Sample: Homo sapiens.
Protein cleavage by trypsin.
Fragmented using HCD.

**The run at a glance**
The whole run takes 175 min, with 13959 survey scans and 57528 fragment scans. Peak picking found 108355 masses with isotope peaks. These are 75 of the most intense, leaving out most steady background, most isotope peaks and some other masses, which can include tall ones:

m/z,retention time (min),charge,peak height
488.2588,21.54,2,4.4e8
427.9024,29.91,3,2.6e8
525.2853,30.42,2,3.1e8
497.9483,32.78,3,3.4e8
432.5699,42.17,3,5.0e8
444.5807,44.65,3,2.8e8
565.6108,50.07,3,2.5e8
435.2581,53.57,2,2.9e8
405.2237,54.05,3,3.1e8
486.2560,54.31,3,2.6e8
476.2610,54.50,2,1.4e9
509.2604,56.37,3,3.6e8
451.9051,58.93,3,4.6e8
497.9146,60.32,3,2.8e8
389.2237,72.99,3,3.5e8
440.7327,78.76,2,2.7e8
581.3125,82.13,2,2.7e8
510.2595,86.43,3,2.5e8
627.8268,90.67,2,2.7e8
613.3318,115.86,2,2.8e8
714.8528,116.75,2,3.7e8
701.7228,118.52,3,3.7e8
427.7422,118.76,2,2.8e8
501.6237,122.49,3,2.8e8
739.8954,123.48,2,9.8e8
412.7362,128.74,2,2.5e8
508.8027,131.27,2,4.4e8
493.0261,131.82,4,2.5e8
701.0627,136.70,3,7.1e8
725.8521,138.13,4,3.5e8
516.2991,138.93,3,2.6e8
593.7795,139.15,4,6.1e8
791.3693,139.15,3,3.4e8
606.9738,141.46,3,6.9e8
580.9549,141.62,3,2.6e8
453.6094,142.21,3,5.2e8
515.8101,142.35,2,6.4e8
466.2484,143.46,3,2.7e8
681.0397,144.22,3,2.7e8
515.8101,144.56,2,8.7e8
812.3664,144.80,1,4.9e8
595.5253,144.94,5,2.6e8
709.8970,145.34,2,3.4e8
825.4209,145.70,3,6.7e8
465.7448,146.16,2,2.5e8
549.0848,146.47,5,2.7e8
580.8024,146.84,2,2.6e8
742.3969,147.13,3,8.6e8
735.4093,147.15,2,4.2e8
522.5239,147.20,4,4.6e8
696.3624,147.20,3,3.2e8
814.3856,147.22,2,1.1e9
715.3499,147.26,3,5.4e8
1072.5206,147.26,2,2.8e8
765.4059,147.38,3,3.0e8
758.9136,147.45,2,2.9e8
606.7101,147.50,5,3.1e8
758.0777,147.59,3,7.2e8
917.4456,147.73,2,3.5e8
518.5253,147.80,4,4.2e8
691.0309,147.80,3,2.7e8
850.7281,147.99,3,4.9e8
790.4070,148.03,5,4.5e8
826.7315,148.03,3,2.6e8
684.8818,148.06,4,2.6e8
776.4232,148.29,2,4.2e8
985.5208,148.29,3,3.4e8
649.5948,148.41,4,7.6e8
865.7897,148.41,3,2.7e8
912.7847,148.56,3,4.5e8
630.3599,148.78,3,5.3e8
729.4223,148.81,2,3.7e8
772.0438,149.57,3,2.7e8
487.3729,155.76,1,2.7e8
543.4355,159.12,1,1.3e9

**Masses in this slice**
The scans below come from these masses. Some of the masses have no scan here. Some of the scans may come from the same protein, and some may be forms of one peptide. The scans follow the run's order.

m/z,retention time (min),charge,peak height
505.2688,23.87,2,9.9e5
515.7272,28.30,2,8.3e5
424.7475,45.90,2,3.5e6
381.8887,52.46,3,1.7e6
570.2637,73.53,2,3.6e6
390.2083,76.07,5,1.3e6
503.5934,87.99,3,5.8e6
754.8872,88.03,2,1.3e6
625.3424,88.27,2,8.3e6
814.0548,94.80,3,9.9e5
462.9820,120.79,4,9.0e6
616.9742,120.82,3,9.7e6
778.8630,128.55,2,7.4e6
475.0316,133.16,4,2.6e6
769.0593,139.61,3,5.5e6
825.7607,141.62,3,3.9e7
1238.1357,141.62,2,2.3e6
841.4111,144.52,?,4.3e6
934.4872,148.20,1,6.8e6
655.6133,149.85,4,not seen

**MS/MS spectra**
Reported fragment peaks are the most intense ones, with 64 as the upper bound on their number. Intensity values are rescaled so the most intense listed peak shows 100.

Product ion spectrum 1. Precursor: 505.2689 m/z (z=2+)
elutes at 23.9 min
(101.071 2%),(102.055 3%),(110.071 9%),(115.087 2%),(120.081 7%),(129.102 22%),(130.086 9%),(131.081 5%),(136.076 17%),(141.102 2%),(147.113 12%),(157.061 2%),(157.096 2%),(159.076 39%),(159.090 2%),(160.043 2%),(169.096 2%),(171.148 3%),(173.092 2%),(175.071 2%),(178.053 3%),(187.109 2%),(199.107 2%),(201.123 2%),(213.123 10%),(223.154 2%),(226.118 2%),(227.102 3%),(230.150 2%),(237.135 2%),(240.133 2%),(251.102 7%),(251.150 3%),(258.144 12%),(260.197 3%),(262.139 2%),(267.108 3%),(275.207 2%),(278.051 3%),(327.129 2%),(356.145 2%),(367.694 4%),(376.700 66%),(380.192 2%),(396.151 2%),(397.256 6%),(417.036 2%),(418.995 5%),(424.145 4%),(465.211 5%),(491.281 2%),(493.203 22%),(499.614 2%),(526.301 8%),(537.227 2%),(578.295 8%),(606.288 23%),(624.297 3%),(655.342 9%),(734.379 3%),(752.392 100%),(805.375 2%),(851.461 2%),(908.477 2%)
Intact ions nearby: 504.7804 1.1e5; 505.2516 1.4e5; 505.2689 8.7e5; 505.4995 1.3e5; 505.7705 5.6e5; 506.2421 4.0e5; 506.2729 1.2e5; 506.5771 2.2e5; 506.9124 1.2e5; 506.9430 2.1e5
Ranked matches:
1. TGVPEEHIK, 0.99
Protein: NADH dehydrogenase [ubiquinone] iron-sulfur protein 4, mitochondrial (NDUFS4, O43181)
Interpreted peaks: immonium E 102.06 | immonium H 110.07 | y1-H2O 129.10 | y1-NH3 130.09 | a2 131.08 | y1 147.11 | int(GV) 157.10 | b2 159.08 | int(PE-CO) 199.11 | int(HI-CO) 223.15 | int(PE) 227.10 | a3 230.15 | b3-H2O 240.13 | int(HI) 251.15 | b3 258.14 | y2 260.20 | int(EH) 267.11 | int(PEE) 356.15 | y6-H2O 2+ 367.69 | y6 2+ 376.70 | int(EHI) 380.19 | int(EEH) 396.15 | y3 397.26 | int(PEEH) 493.20 | y4 526.30 | int(PEEHI) 606.29 | y5 655.34 | y6-H2O 734.38 | y6 752.39 | y7 851.46 | y8 908.48

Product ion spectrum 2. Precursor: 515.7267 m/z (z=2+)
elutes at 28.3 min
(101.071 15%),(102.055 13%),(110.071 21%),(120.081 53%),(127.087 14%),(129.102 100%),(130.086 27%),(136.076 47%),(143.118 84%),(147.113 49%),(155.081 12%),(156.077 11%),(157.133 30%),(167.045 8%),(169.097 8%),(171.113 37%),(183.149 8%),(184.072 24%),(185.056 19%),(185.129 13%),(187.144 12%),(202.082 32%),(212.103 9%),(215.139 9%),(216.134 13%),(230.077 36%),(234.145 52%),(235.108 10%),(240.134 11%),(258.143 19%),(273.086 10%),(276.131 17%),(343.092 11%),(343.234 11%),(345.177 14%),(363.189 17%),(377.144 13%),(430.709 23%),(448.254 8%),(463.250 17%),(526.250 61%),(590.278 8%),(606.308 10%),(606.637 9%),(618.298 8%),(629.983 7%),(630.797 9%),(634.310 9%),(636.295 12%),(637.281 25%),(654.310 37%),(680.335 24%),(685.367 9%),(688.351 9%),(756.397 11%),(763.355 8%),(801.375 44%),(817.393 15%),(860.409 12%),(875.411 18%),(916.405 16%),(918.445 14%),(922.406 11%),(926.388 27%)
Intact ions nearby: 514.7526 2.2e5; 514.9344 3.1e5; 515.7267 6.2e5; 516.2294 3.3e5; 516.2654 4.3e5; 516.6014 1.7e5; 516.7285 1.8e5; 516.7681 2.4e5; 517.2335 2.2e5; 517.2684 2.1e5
Ranked matches:
1. NDFQYESK, 0.99
Protein: 14-3-3 protein eta (YWHAH, Q04917)
Interpreted peaks: immonium Q 101.07 | immonium E 102.06 | immonium F 120.08 | y1-H2O 129.10 | y1-NH3 130.09 | immonium Y 136.08 | y1 147.11 | a2 202.08 | y2-H2O 216.13 | b2 230.08 | y2 234.15 | y3-H2O 345.18 | y3 363.19 | b3 377.14 | y4 526.25 | y5-H2O 636.30 | y5-NH3 637.28 | y5 654.31 | y6 801.38 | y7 916.41

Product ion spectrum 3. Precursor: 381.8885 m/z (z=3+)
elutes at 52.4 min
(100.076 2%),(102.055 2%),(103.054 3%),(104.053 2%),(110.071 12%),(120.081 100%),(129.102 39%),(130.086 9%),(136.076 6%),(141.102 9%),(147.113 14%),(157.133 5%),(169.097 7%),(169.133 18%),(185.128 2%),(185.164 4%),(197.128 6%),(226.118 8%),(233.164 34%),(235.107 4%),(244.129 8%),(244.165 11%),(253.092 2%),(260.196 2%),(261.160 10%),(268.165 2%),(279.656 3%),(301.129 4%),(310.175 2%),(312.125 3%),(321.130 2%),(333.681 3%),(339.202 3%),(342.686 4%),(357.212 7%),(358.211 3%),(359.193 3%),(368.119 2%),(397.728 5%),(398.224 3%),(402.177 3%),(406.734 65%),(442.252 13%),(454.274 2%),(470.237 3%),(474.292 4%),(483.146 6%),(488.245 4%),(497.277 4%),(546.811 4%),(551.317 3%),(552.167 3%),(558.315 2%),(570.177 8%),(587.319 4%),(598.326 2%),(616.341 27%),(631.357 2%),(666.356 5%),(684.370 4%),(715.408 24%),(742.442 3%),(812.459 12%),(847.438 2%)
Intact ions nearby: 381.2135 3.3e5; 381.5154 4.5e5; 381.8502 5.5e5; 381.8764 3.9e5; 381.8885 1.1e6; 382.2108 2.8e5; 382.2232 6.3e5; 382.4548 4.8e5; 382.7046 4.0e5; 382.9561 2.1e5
Ranked matches:
1. FLAPVTRPDK, 0.99
Protein: Oxaloacetate tautomerase FAHD2A, mitochondrial (FAHD2A, Q96GK7)
Interpreted peaks: immonium F 120.08 | y1-H2O 129.10 | y1-NH3 130.09 | int(AP-CO) 141.10 | y1 147.11 | int(LA-CO) 157.13 | int(AP) 169.10 | int(PV-CO) 169.13 | int(LA) 185.13 | int(PV) 197.13 | a2 233.16 | y2-H2O 244.13 | b2 261.16 | int(APV) 268.17 | y6 2+ 358.21 | y3 359.19 | y7-H2O 2+ 397.73 | y7-NH3 2+ 398.22 | y7 2+ 406.73 | y8 2+ 442.25 | int(PVTR) 454.27 | int(TRPD) 470.24 | y4-H2O 497.28 | y5-H2O 598.33 | y5 616.34 | int(PVTRPD) 666.36 | y6 715.41 | y7 812.46

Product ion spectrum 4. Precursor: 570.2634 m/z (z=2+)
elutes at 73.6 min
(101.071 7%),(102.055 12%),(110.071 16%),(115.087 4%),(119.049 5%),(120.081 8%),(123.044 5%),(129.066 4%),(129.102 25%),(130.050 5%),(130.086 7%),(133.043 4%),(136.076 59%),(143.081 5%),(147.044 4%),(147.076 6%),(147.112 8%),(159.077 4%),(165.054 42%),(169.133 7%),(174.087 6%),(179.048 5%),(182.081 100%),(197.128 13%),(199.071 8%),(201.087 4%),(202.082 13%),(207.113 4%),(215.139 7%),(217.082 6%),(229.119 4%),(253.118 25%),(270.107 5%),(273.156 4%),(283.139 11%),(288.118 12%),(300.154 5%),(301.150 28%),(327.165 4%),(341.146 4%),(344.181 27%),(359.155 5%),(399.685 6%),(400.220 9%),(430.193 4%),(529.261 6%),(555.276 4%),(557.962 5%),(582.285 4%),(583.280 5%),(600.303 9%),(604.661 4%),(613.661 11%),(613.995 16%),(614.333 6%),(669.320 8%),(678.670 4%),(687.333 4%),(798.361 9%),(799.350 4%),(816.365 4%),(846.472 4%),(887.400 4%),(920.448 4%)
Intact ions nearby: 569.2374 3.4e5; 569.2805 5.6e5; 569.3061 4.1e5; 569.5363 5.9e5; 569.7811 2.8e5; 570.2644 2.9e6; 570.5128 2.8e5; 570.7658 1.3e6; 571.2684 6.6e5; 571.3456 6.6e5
Ranked matches:
1. NSVVEASEAAY, 0.99
Protein: 14-3-3 protein eta (YWHAH, Q04917)
Interpreted peaks: immonium E 102.06 | int(AA-CO) 115.09 | immonium Y 136.08 | int(AA) 143.08 | int(AS) 159.08 | a2 174.09 | y1 182.08 | int(SE-H2O) 199.07 | int(EA) 201.09 | b2 202.08 | int(SE) 217.08 | int(VE) 229.12 | y2 253.12 | int(EAS-H2O) 270.11 | a3 273.16 | b3-H2O 283.14 | int(EAS) 288.12 | int(VEA) 300.15 | b3 301.15 | int(ASEA) 359.16 | b4 400.22 | b5 529.26 | b6-H2O 582.29 | b6-NH3 583.28 | b6 600.30 | b7-H2O 669.32 | b7 687.33 | b8-H2O 798.36 | b8-NH3 799.35 | b8 816.37 | b9 887.40 | y9-H2O 920.45

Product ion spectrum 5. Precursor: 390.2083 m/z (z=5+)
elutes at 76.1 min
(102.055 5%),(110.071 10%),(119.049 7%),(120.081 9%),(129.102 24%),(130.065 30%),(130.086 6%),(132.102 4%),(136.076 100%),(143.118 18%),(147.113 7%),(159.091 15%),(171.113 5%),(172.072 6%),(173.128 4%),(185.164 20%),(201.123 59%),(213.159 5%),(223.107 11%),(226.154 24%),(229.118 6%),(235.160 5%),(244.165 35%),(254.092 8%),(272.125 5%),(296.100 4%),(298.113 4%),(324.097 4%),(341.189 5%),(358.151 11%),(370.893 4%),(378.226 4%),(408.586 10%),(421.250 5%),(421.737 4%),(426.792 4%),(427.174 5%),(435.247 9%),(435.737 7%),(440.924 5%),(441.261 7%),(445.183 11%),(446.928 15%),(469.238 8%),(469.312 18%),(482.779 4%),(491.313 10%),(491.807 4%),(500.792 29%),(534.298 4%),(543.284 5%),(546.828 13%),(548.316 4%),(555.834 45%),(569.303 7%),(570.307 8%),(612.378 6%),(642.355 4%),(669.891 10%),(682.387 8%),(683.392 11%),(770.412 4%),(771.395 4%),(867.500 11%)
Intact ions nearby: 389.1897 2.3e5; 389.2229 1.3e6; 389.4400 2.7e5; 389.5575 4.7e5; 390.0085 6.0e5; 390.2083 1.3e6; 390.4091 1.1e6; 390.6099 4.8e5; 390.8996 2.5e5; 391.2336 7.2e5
Ranked matches:
1. NGWSYDIEERKVPKPK selected as M+1, 0.99
Protein: NADH dehydrogenase [ubiquinone] iron-sulfur protein 4, mitochondrial (NDUFS4, O43181)
Interpreted peaks: immonium E 102.06 | y1-H2O 129.10 | y1-NH3 130.09 | immonium Y 136.08 | y1 147.11 | immonium W 159.09 | b2 172.07 | int(DI-CO) 201.12 | y2-H2O 226.15 | int(DI) 229.12 | y4 2+ 235.16 | y2 244.17 | b3 358.15 | y9 3+ 370.89 | y10 3+ 408.59 | y7 2+ 426.79 | b4-H2O 427.17 | b4 445.18 | y11 3+ 446.93 | y4 469.31 | y8 2+ 491.31 | int(EERK) 543.28 | y9-H2O 2+ 546.83 | y9 2+ 555.83 | y10 2+ 612.38 | y11 2+ 669.89

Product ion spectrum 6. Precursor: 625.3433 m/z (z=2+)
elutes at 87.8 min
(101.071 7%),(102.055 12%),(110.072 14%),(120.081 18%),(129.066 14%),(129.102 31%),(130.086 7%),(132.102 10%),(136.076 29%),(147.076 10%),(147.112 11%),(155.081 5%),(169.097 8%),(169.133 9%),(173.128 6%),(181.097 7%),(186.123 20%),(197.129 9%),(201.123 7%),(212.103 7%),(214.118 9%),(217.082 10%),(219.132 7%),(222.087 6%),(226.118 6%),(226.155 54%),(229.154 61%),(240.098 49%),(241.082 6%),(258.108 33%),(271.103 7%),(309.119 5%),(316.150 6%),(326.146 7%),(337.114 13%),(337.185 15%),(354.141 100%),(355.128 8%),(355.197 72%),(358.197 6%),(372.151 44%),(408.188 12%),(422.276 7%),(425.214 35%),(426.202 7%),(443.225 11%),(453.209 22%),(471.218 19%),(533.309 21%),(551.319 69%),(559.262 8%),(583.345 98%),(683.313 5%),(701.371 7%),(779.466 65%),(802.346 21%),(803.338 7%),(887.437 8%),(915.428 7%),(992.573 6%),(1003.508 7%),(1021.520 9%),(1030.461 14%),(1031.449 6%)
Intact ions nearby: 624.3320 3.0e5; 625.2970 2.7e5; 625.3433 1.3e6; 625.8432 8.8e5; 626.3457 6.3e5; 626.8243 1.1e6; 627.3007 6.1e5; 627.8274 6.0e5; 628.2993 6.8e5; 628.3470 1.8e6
Ranked matches:
1. EQNVPVPKEPI, 0.99
Protein: Oxaloacetate tautomerase FAHD2A, mitochondrial (FAHD2A, Q96GK7) (or a close relative)
Interpreted peaks: immonium Q 101.07 | a1 102.06 | y1 132.10 | int(VP-CO) 169.13 | int(NV-CO) 186.12 | int(VP) 197.13 | int(NV) 214.12 | int(PK) 226.16 | y2 229.15 | b2-H2O 240.10 | b2-NH3 241.08 | b2 258.11 | int(PKE-H2O) 337.19 | b3-H2O 354.14 | b3-NH3 355.13 | int(PKE) 355.20 | y3 358.20 | b3 372.15 | int(PVPK) 422.28 | a4 443.23 | b4-H2O 453.21 | b4 471.22 | int(PVPKE) 551.32 | y5 583.35 | y7 779.47 | y9 992.57

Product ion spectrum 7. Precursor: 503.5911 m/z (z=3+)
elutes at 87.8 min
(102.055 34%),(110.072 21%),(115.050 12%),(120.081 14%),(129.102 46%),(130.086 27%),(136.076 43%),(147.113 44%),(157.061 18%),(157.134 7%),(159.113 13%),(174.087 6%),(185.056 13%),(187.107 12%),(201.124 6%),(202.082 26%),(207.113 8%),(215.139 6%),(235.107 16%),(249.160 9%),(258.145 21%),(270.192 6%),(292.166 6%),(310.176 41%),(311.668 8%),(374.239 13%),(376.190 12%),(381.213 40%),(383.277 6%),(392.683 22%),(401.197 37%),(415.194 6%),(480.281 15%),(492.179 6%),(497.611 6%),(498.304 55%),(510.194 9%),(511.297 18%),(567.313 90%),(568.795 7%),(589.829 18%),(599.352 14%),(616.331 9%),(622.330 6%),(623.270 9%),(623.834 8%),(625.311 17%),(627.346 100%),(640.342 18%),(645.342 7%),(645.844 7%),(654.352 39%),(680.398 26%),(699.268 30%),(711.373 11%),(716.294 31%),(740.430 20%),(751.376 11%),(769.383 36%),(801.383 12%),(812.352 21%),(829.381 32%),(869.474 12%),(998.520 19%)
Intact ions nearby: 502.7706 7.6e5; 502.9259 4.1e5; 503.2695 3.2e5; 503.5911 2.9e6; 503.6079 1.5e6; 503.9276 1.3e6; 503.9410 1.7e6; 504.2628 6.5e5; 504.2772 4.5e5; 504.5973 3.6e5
Ranked matches:
1. SNEDRNLLSVAYK, 0.90
Protein: 14-3-3 protein eta (YWHAH, Q04917)
Interpreted peaks: immonium E 102.06 | y1-H2O 129.10 | y1-NH3 130.09 | immonium Y 136.08 | y1 147.11 | int(SV-CO) 159.11 | a2 174.09 | b2-NH3 185.06 | int(SV) 187.11 | int(LS) 201.12 | b2 202.08 | int(AY-CO) 207.11 | int(AY) 235.11 | int(SVA) 258.15 | y2-H2O 292.17 | y2 310.18 | y3 381.21 | b7 2+ 415.19 | y4 480.28 | y5 567.31 | y10 2+ 589.83 | y11-H2O 2+ 645.34 | y11-NH3 2+ 645.84 | y11 2+ 654.35 | y6 680.40 | b6-NH3 699.27 | y12 2+ 711.37 | b6 716.29 | a7 801.38 | b7-NH3 812.35 | b7 829.38

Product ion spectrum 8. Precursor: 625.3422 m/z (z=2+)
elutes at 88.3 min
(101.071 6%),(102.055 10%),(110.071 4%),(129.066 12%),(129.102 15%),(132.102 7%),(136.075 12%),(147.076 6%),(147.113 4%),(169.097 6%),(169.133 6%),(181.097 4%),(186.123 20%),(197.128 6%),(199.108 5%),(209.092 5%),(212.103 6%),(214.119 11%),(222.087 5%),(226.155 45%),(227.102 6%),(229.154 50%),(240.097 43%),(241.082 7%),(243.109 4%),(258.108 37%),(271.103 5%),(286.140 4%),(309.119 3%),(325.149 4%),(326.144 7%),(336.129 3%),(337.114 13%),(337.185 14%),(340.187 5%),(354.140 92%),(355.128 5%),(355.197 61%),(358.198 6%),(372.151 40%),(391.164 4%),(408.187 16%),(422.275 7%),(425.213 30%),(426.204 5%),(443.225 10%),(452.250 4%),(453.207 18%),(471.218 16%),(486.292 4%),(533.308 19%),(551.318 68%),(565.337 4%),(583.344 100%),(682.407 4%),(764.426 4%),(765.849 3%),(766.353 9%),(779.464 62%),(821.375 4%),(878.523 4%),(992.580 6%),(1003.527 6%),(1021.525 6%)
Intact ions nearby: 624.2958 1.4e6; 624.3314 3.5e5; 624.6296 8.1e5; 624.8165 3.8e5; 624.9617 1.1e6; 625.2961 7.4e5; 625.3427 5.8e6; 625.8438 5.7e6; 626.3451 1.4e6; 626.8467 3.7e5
Same precursor as scan 6. Recurring here: scan 6's b3, b4, y1, y2, y3, y5, y7 and y9.
Ranked matches:
1. EQNVPVPKEPI, 0.99
Protein: Oxaloacetate tautomerase FAHD2A, mitochondrial (FAHD2A, Q96GK7) (or a close relative)
Interpreted peaks: immonium Q 101.07 | a1 102.06 | y1 132.10 | int(VP-CO) 169.13 | int(NV-CO) 186.12 | int(VP) 197.13 | int(EP-CO) 199.11 | int(EP-H2O) 209.09 | int(NV) 214.12 | int(PK) 226.16 | int(EP) 227.10 | y2 229.15 | b2-H2O 240.10 | b2-NH3 241.08 | int(QN) 243.11 | b2 258.11 | int(PKE-H2O) 337.19 | y3-H2O 340.19 | b3-H2O 354.14 | b3-NH3 355.13 | int(PKE) 355.20 | y3 358.20 | b3 372.15 | int(PVPK) 422.28 | a4 443.23 | int(PKEP) 452.25 | b4-H2O 453.21 | b4 471.22 | y4 486.29 | int(PVPKE) 551.32 | y5-H2O 565.34 | y5 583.34 | y6 682.41 | y7 779.46 | y9 992.58 | b9-H2O 1003.53 | b9 1021.53

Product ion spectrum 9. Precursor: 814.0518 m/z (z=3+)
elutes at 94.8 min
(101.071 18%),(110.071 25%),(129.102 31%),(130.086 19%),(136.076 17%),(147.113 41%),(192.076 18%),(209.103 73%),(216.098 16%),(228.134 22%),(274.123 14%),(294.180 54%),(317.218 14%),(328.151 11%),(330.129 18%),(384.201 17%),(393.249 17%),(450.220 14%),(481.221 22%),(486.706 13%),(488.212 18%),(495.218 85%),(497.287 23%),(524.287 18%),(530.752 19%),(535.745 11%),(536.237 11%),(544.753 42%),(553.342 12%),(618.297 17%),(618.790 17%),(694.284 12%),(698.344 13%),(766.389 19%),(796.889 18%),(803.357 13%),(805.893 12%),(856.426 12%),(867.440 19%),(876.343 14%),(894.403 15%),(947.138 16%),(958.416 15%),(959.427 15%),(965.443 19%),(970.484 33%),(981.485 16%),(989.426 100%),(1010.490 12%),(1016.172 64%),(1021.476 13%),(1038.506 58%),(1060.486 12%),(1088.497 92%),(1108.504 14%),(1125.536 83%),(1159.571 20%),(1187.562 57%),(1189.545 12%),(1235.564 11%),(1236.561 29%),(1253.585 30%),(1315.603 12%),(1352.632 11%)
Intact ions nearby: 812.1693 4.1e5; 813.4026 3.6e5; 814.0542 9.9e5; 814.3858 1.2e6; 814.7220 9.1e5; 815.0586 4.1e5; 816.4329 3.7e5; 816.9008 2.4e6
Ranked matches:
1. IC(+57.02)C(+57.02)RVNGEVVQSGNTNQMVFK, 0.99
Protein: Oxaloacetate tautomerase FAHD2A, mitochondrial (FAHD2A, Q96GK7)
Interpreted peaks: immonium Q 101.07 | y1-H2O 129.10 | y1-NH3 130.09 | y1 147.11 | int(QS) 216.10 | int(VQ) 228.13 | b2 274.12 | y2 294.18 | y3 393.25 | b8-NH3 2+ 486.71 | b8 2+ 495.22 | y4 524.29 | b9-H2O 2+ 535.75 | b9-NH3 2+ 536.24 | b9 2+ 544.75 | y11-H2O 2+ 618.30 | y11-NH3 2+ 618.79 | y6 766.39 | b6 803.36 | y7 867.44 | y8 981.49 | b8 989.43 | y9-NH3 1021.48 | y9 1038.51 | b9 1088.50 | y10-NH3 1108.50 | y10 1125.54 | a10 1159.57 | b10 1187.56 | y11-NH3 1236.56 | y11 1253.59

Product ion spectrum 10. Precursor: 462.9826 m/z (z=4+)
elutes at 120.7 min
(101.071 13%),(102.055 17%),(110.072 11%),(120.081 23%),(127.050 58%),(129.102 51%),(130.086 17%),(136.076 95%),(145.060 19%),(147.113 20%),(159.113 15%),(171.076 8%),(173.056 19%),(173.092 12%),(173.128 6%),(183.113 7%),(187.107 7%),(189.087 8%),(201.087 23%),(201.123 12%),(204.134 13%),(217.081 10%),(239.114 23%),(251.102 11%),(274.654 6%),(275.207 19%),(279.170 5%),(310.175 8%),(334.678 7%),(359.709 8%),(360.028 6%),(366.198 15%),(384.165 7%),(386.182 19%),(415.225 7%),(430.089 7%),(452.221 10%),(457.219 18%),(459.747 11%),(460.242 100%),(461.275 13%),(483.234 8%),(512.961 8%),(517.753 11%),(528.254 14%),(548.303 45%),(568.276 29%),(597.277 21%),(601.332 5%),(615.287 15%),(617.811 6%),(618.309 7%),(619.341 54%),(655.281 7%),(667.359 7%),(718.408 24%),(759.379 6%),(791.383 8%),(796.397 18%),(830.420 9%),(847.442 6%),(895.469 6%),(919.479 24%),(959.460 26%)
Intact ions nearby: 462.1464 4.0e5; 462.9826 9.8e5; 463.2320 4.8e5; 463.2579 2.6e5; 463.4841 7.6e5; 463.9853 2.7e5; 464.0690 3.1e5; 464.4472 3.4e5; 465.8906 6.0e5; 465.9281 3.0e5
Ranked matches:
1. GDYYRYLAEVASGEKK, 0.99
Protein: 14-3-3 protein eta (YWHAH, Q04917)
Interpreted peaks: immonium E 102.06 | y1-H2O 129.10 | y1-NH3 130.09 | immonium Y 136.08 | a2 145.06 | y1 147.11 | b2 173.06 | y5 2+ 274.65 | y2 275.21 | y6 2+ 310.18 | y7 2+ 359.71 | y8-H2O 2+ 415.23 | b7-H2O 2+ 457.22 | y9 2+ 459.75 | y4 461.28 | int(YYR) 483.23 | y5 548.30 | b15 3+ 568.28 | y6-H2O 601.33 | y6 619.34 | b5 655.28 | y12-NH3 2+ 667.36 | y7 718.41 | y8-NH3 830.42 | y8 847.44

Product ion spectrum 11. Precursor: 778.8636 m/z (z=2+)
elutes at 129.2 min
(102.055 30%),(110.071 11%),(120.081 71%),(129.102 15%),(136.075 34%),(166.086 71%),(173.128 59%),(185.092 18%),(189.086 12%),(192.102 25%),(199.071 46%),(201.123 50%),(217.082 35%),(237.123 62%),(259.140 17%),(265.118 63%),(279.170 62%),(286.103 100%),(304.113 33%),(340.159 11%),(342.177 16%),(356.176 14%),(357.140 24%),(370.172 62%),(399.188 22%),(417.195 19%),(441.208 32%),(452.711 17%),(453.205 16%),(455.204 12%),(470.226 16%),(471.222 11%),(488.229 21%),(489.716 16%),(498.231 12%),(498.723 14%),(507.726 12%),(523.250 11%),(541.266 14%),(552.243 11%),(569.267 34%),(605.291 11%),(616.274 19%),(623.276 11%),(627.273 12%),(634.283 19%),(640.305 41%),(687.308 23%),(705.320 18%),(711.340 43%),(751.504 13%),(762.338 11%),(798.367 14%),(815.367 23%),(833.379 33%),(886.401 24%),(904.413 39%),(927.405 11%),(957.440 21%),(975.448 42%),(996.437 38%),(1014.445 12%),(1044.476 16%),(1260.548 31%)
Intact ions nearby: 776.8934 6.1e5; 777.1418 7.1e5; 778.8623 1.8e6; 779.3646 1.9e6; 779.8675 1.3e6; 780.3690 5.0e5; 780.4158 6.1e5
Ranked matches:
1. YTPSGQAGAAASESLF, 0.98
Protein: Fructose-bisphosphate aldolase A (ALDOA, P04075)
Interpreted peaks: immonium E 102.06 | immonium F 120.08 | immonium Y 136.08 | y1 166.09 | a2 237.12 | b2 265.12 | y2 279.17 | int(SES-H2O) 286.10 | int(SES) 304.11 | int(PSGQ) 370.17 | int(SESL) 417.20 | int(PSGQA) 441.21 | int(PSGQAG) 498.23 | b6-H2O 616.27 | b6 634.28 | b7-H2O 687.31 | b7 705.32 | b8 762.34 | b9-H2O 815.37 | b9 833.38 | b10-H2O 886.40 | b10 904.41 | b11-H2O 957.44 | b11 975.45 | b12-H2O 1044.48 | b14-H2O 1260.55

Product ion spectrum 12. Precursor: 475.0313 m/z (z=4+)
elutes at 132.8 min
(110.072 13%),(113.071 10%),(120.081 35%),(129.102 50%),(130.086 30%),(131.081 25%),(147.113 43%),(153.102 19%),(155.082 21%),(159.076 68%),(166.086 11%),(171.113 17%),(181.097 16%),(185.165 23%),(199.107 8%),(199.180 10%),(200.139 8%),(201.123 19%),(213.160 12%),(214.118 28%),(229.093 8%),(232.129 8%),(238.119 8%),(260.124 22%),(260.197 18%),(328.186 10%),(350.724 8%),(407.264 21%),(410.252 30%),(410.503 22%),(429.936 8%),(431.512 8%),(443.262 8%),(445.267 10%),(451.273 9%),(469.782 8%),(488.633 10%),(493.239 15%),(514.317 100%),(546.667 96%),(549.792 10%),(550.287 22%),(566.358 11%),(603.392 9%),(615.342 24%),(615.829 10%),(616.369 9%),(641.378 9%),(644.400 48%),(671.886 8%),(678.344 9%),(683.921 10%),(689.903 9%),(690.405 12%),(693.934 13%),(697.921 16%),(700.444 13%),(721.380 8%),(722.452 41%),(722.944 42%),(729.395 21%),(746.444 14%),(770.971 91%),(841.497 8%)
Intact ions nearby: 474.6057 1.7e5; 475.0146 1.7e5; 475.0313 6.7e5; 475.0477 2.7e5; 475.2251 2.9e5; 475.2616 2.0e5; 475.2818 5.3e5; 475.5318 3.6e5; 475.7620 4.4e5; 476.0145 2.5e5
Ranked matches:
1. TGTPPGVGVFRKPPVFLK, 0.99
Protein: Oxaloacetate tautomerase FAHD2A, mitochondrial (FAHD2A, Q96GK7) (or a close relative)
Interpreted peaks: immonium F 120.08 | y1-H2O 129.10 | y1-NH3 130.09 | a2 131.08 | y1 147.11 | int(PG) 155.08 | b2 159.08 | int(TP-CO) 171.11 | int(TP-H2O) 181.10 | int(TP) 199.11 | int(GVG) 214.12 | a3 232.13 | b3 260.12 | y2 260.20 | y6 2+ 350.72 | y3 407.26 | y15 4+ 410.25 | y15 4+ 13C 410.50 | y11 3+ 429.94 | b6-H2O 493.24 | y14 3+ 514.32 | y15 3+ 546.67 | y9 2+ 566.36 | y5 603.39 | y11 2+ 644.40 | y12 2+ 693.93 | y6 700.44 | y13 2+ 722.45 | y14 2+ 770.97

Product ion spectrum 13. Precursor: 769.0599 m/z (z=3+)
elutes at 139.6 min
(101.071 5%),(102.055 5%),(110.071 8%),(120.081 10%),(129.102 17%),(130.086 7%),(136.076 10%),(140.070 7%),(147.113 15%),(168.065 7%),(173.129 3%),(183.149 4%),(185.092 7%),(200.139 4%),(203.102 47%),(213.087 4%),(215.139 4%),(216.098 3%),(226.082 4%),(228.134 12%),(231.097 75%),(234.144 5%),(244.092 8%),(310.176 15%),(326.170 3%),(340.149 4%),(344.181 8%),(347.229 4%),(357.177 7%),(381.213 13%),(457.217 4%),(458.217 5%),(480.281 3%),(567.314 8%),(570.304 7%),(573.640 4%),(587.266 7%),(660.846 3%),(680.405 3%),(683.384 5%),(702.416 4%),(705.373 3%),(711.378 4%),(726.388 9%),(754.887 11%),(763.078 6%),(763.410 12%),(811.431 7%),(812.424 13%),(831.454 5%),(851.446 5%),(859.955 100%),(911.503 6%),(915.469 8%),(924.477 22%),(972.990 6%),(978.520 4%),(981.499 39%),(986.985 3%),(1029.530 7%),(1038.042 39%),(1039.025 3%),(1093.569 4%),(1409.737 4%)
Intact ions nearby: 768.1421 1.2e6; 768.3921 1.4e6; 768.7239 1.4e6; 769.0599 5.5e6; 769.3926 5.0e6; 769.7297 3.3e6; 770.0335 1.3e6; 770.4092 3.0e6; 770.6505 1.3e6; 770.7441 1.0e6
Against scan 7, this peptide measures about 796.41 Da heavier. The peaks in common include that scan's y1, y2, y3, y4, y5 and y12 2+.
Ranked matches:
1. TELNEPLSNEDRNLLSVAYK, 0.99
Protein: 14-3-3 protein eta (YWHAH, Q04917)
Interpreted peaks: immonium E 102.06 | y1-H2O 129.10 | y1-NH3 130.09 | immonium Y 136.08 | y1 147.11 | int(LN-CO) 200.14 | a2 203.10 | b2-H2O 213.09 | int(NE-CO) 216.10 | int(NE-H2O) 226.08 | int(LN) 228.13 | b2 231.10 | int(NE) 244.09 | y2 310.18 | b3-H2O 326.17 | b3 344.18 | int(ELN) 357.18 | y3 381.21 | y4 480.28 | y5 567.31 | b5 587.27 | y12 2+ 711.38 | y13 2+ 754.89 | y14 2+ 811.43 | y15-NH3 2+ 851.45 | y15 2+ 859.96 | y16-H2O 2+ 915.47 | y16 2+ 924.48 | y17-NH3 2+ 972.99 | y17 2+ 981.50 | y18-NH3 2+ 1029.53 | y18 2+ 1038.04

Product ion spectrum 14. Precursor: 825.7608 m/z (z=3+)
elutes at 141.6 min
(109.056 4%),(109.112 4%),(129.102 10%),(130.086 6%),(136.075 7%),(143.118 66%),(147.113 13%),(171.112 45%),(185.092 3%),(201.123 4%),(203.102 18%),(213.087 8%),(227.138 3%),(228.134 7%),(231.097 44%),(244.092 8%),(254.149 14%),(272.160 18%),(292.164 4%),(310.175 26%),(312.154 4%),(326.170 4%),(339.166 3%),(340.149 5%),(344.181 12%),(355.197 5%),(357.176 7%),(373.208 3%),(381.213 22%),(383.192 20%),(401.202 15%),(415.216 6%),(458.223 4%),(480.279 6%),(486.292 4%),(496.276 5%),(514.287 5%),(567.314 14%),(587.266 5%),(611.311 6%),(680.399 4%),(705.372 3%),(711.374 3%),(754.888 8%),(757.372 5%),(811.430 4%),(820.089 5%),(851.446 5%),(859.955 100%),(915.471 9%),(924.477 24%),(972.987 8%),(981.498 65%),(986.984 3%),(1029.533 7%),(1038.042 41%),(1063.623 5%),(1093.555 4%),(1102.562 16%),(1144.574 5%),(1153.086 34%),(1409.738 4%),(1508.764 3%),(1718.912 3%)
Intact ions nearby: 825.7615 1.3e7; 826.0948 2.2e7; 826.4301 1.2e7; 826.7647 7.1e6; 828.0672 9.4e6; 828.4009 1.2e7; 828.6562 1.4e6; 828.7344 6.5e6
Relative to scan 13, this peptide measures about 170.10 Da heavier. The peaks in common include that scan's y5, y12 2+, y13 2+, y14 2+, y15 2+, y16 2+, y17 2+ and y18 2+. Shifted by that mass: scan 13's b2 to 401.20 (b4 here), b3 to 514.29 (b5 here), b5 to 757.37 (b7 here).
Ranked matches:
1. AVTELNEPLSNEDRNLLSVAYK, 0.99
Protein: 14-3-3 protein eta (YWHAH, Q04917)
Interpreted peaks: y1-H2O 129.10 | y1-NH3 130.09 | immonium Y 136.08 | a2 143.12 | y1 147.11 | b2 171.11 | int(VT) 201.12 | int(TE-CO) 203.10 | int(TE-H2O) 213.09 | int(LN) 228.13 | int(TE) 231.10 | int(NE) 244.09 | b3-H2O 254.15 | b3 272.16 | y2-H2O 292.16 | y2 310.18 | int(TEL-H2O) 326.17 | int(ELN-H2O) 339.17 | int(TEL) 344.18 | int(ELN) 357.18 | a4 373.21 | y3 381.21 | b4-H2O 383.19 | b4 401.20 | int(TELN) 458.22 | y4 480.28 | a5 486.29 | b5-H2O 496.28 | b5 514.29 | y5 567.31 | y6 680.40 | y12 2+ 711.37 | y13 2+ 754.89 | b7 757.37 | y14 2+ 811.43 | precursor-NH3 3+ 820.09 | y15-NH3 2+ 851.45 | y15 2+ 859.96 | y16-H2O 2+ 915.47 | y16 2+ 924.48 | y17-NH3 2+ 972.99 | y17 2+ 981.50 | y18-NH3 2+ 1029.53 | y18 2+ 1038.04 | y9 1063.62 | y19-H2O 2+ 1093.56 | y19 2+ 1102.56 | y20-NH3 2+ 1144.57 | y20 2+ 1153.09 | y13 1508.76 | y15 1718.91

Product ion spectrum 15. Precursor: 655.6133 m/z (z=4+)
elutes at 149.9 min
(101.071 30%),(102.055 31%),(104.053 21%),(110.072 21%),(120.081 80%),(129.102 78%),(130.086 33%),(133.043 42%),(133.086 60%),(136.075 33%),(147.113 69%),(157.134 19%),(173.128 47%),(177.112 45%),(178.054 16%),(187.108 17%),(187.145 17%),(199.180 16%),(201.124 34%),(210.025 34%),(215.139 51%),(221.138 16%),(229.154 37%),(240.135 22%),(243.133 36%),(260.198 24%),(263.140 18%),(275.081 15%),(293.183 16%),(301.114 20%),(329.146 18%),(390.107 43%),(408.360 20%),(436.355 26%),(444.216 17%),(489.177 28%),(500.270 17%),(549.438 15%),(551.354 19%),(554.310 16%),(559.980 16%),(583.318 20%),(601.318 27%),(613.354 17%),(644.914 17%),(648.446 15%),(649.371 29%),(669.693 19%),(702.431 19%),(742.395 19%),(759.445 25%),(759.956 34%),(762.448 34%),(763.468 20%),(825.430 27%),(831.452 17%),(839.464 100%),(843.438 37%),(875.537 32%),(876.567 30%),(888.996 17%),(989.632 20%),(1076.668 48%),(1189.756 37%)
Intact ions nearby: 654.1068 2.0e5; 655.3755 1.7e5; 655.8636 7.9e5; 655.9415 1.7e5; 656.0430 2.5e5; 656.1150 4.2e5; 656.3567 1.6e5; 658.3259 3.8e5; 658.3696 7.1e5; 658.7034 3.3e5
Ranked matches:
1. IEKELETVC(+57.02)NDVLSLLDKFLIK, 0.99
Protein: 14-3-3 protein eta (YWHAH, Q04917)
Interpreted peaks: immonium E 102.06 | immonium F 120.08 | y1-H2O 129.10 | y1-NH3 130.09 | immonium C(cam) 133.04 | y1 147.11 | int(TV-CO) 173.13 | b3-H2O 2+ 177.11 | y3 2+ 187.15 | int(TV) 201.12 | a2 215.14 | b2 243.13 | y2 260.20 | int(C(+57.02)N) 275.08 | int(NDV) 329.15 | int(C(+57.02)ND) 390.11 | int(VC(+57.02)ND) 489.18 | b4 500.27 | y14 3+ 559.98 | b5 613.35 | y11 2+ 644.91 | y5 648.45 | y17 3+ 669.69 | y12 2+ 702.43 | b6 742.40 | y13 2+ 759.45 | y6 763.47 | b7-H2O 825.43 | y14 2+ 839.46 | b7 843.44 | y7 876.57 | y15 2+ 889.00 | y8 989.63 | y9 1076.67 | y10 1189.76

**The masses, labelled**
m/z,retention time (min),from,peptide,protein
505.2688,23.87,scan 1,TGVPEEHIK,NDUFS4
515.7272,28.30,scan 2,NDFQYESK,YWHAH
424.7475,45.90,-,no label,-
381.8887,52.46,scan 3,FLAPVTRPDK,FAHD2A
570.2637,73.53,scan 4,NSVVEASEAAY,YWHAH
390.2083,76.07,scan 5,NGWSYDIEERKVPKPK selected as M+1,NDUFS4
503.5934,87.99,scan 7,SNEDRNLLSVAYK,YWHAH
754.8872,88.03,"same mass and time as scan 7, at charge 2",SNEDRNLLSVAYK,YWHAH
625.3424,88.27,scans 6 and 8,EQNVPVPKEPI,FAHD2A (or a close relative)
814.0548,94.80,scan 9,IC(+57.02)C(+57.02)RVNGEVVQSGNTNQMVFK,FAHD2A
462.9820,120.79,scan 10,GDYYRYLAEVASGEKK,YWHAH
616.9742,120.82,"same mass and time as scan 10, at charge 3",GDYYRYLAEVASGEKK,YWHAH
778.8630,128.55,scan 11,YTPSGQAGAAASESLF,ALDOA
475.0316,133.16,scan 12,TGTPPGVGVFRKPPVFLK,FAHD2A (or a close relative)
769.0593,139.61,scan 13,TELNEPLSNEDRNLLSVAYK,YWHAH
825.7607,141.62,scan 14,AVTELNEPLSNEDRNLLSVAYK,YWHAH
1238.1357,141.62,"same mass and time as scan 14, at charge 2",AVTELNEPLSNEDRNLLSVAYK,YWHAH
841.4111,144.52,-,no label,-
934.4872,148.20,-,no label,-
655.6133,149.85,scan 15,IEKELETVC(+57.02)NDVLSLLDKFLIK,YWHAH

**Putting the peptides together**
- Scans 1 and 5: 2 peptides of NADH dehydrogenase [ubiquinone] iron-sulfur protein 4, mitochondrial (NDUFS4, O43181). These scans cover residues 65-73 and 141-156 of its 175 residues.
- Scans 2, 4, 7, 10, 13, 14 and 15: 7 peptides of 14-3-3 protein eta (YWHAH, Q04917). These scans cover residues 29-50, 89-110, 113-120 and 128-154 of its 246 residues.
- Scans 3, 6, 8, 9 and 12: 4 peptides of Oxaloacetate tautomerase FAHD2A, mitochondrial (FAHD2A, Q96GK7). These scans cover residues 98-107, 121-131, 235-255 and 277-294 of its 314 residues. 2 of the peptides could also come from a close relative.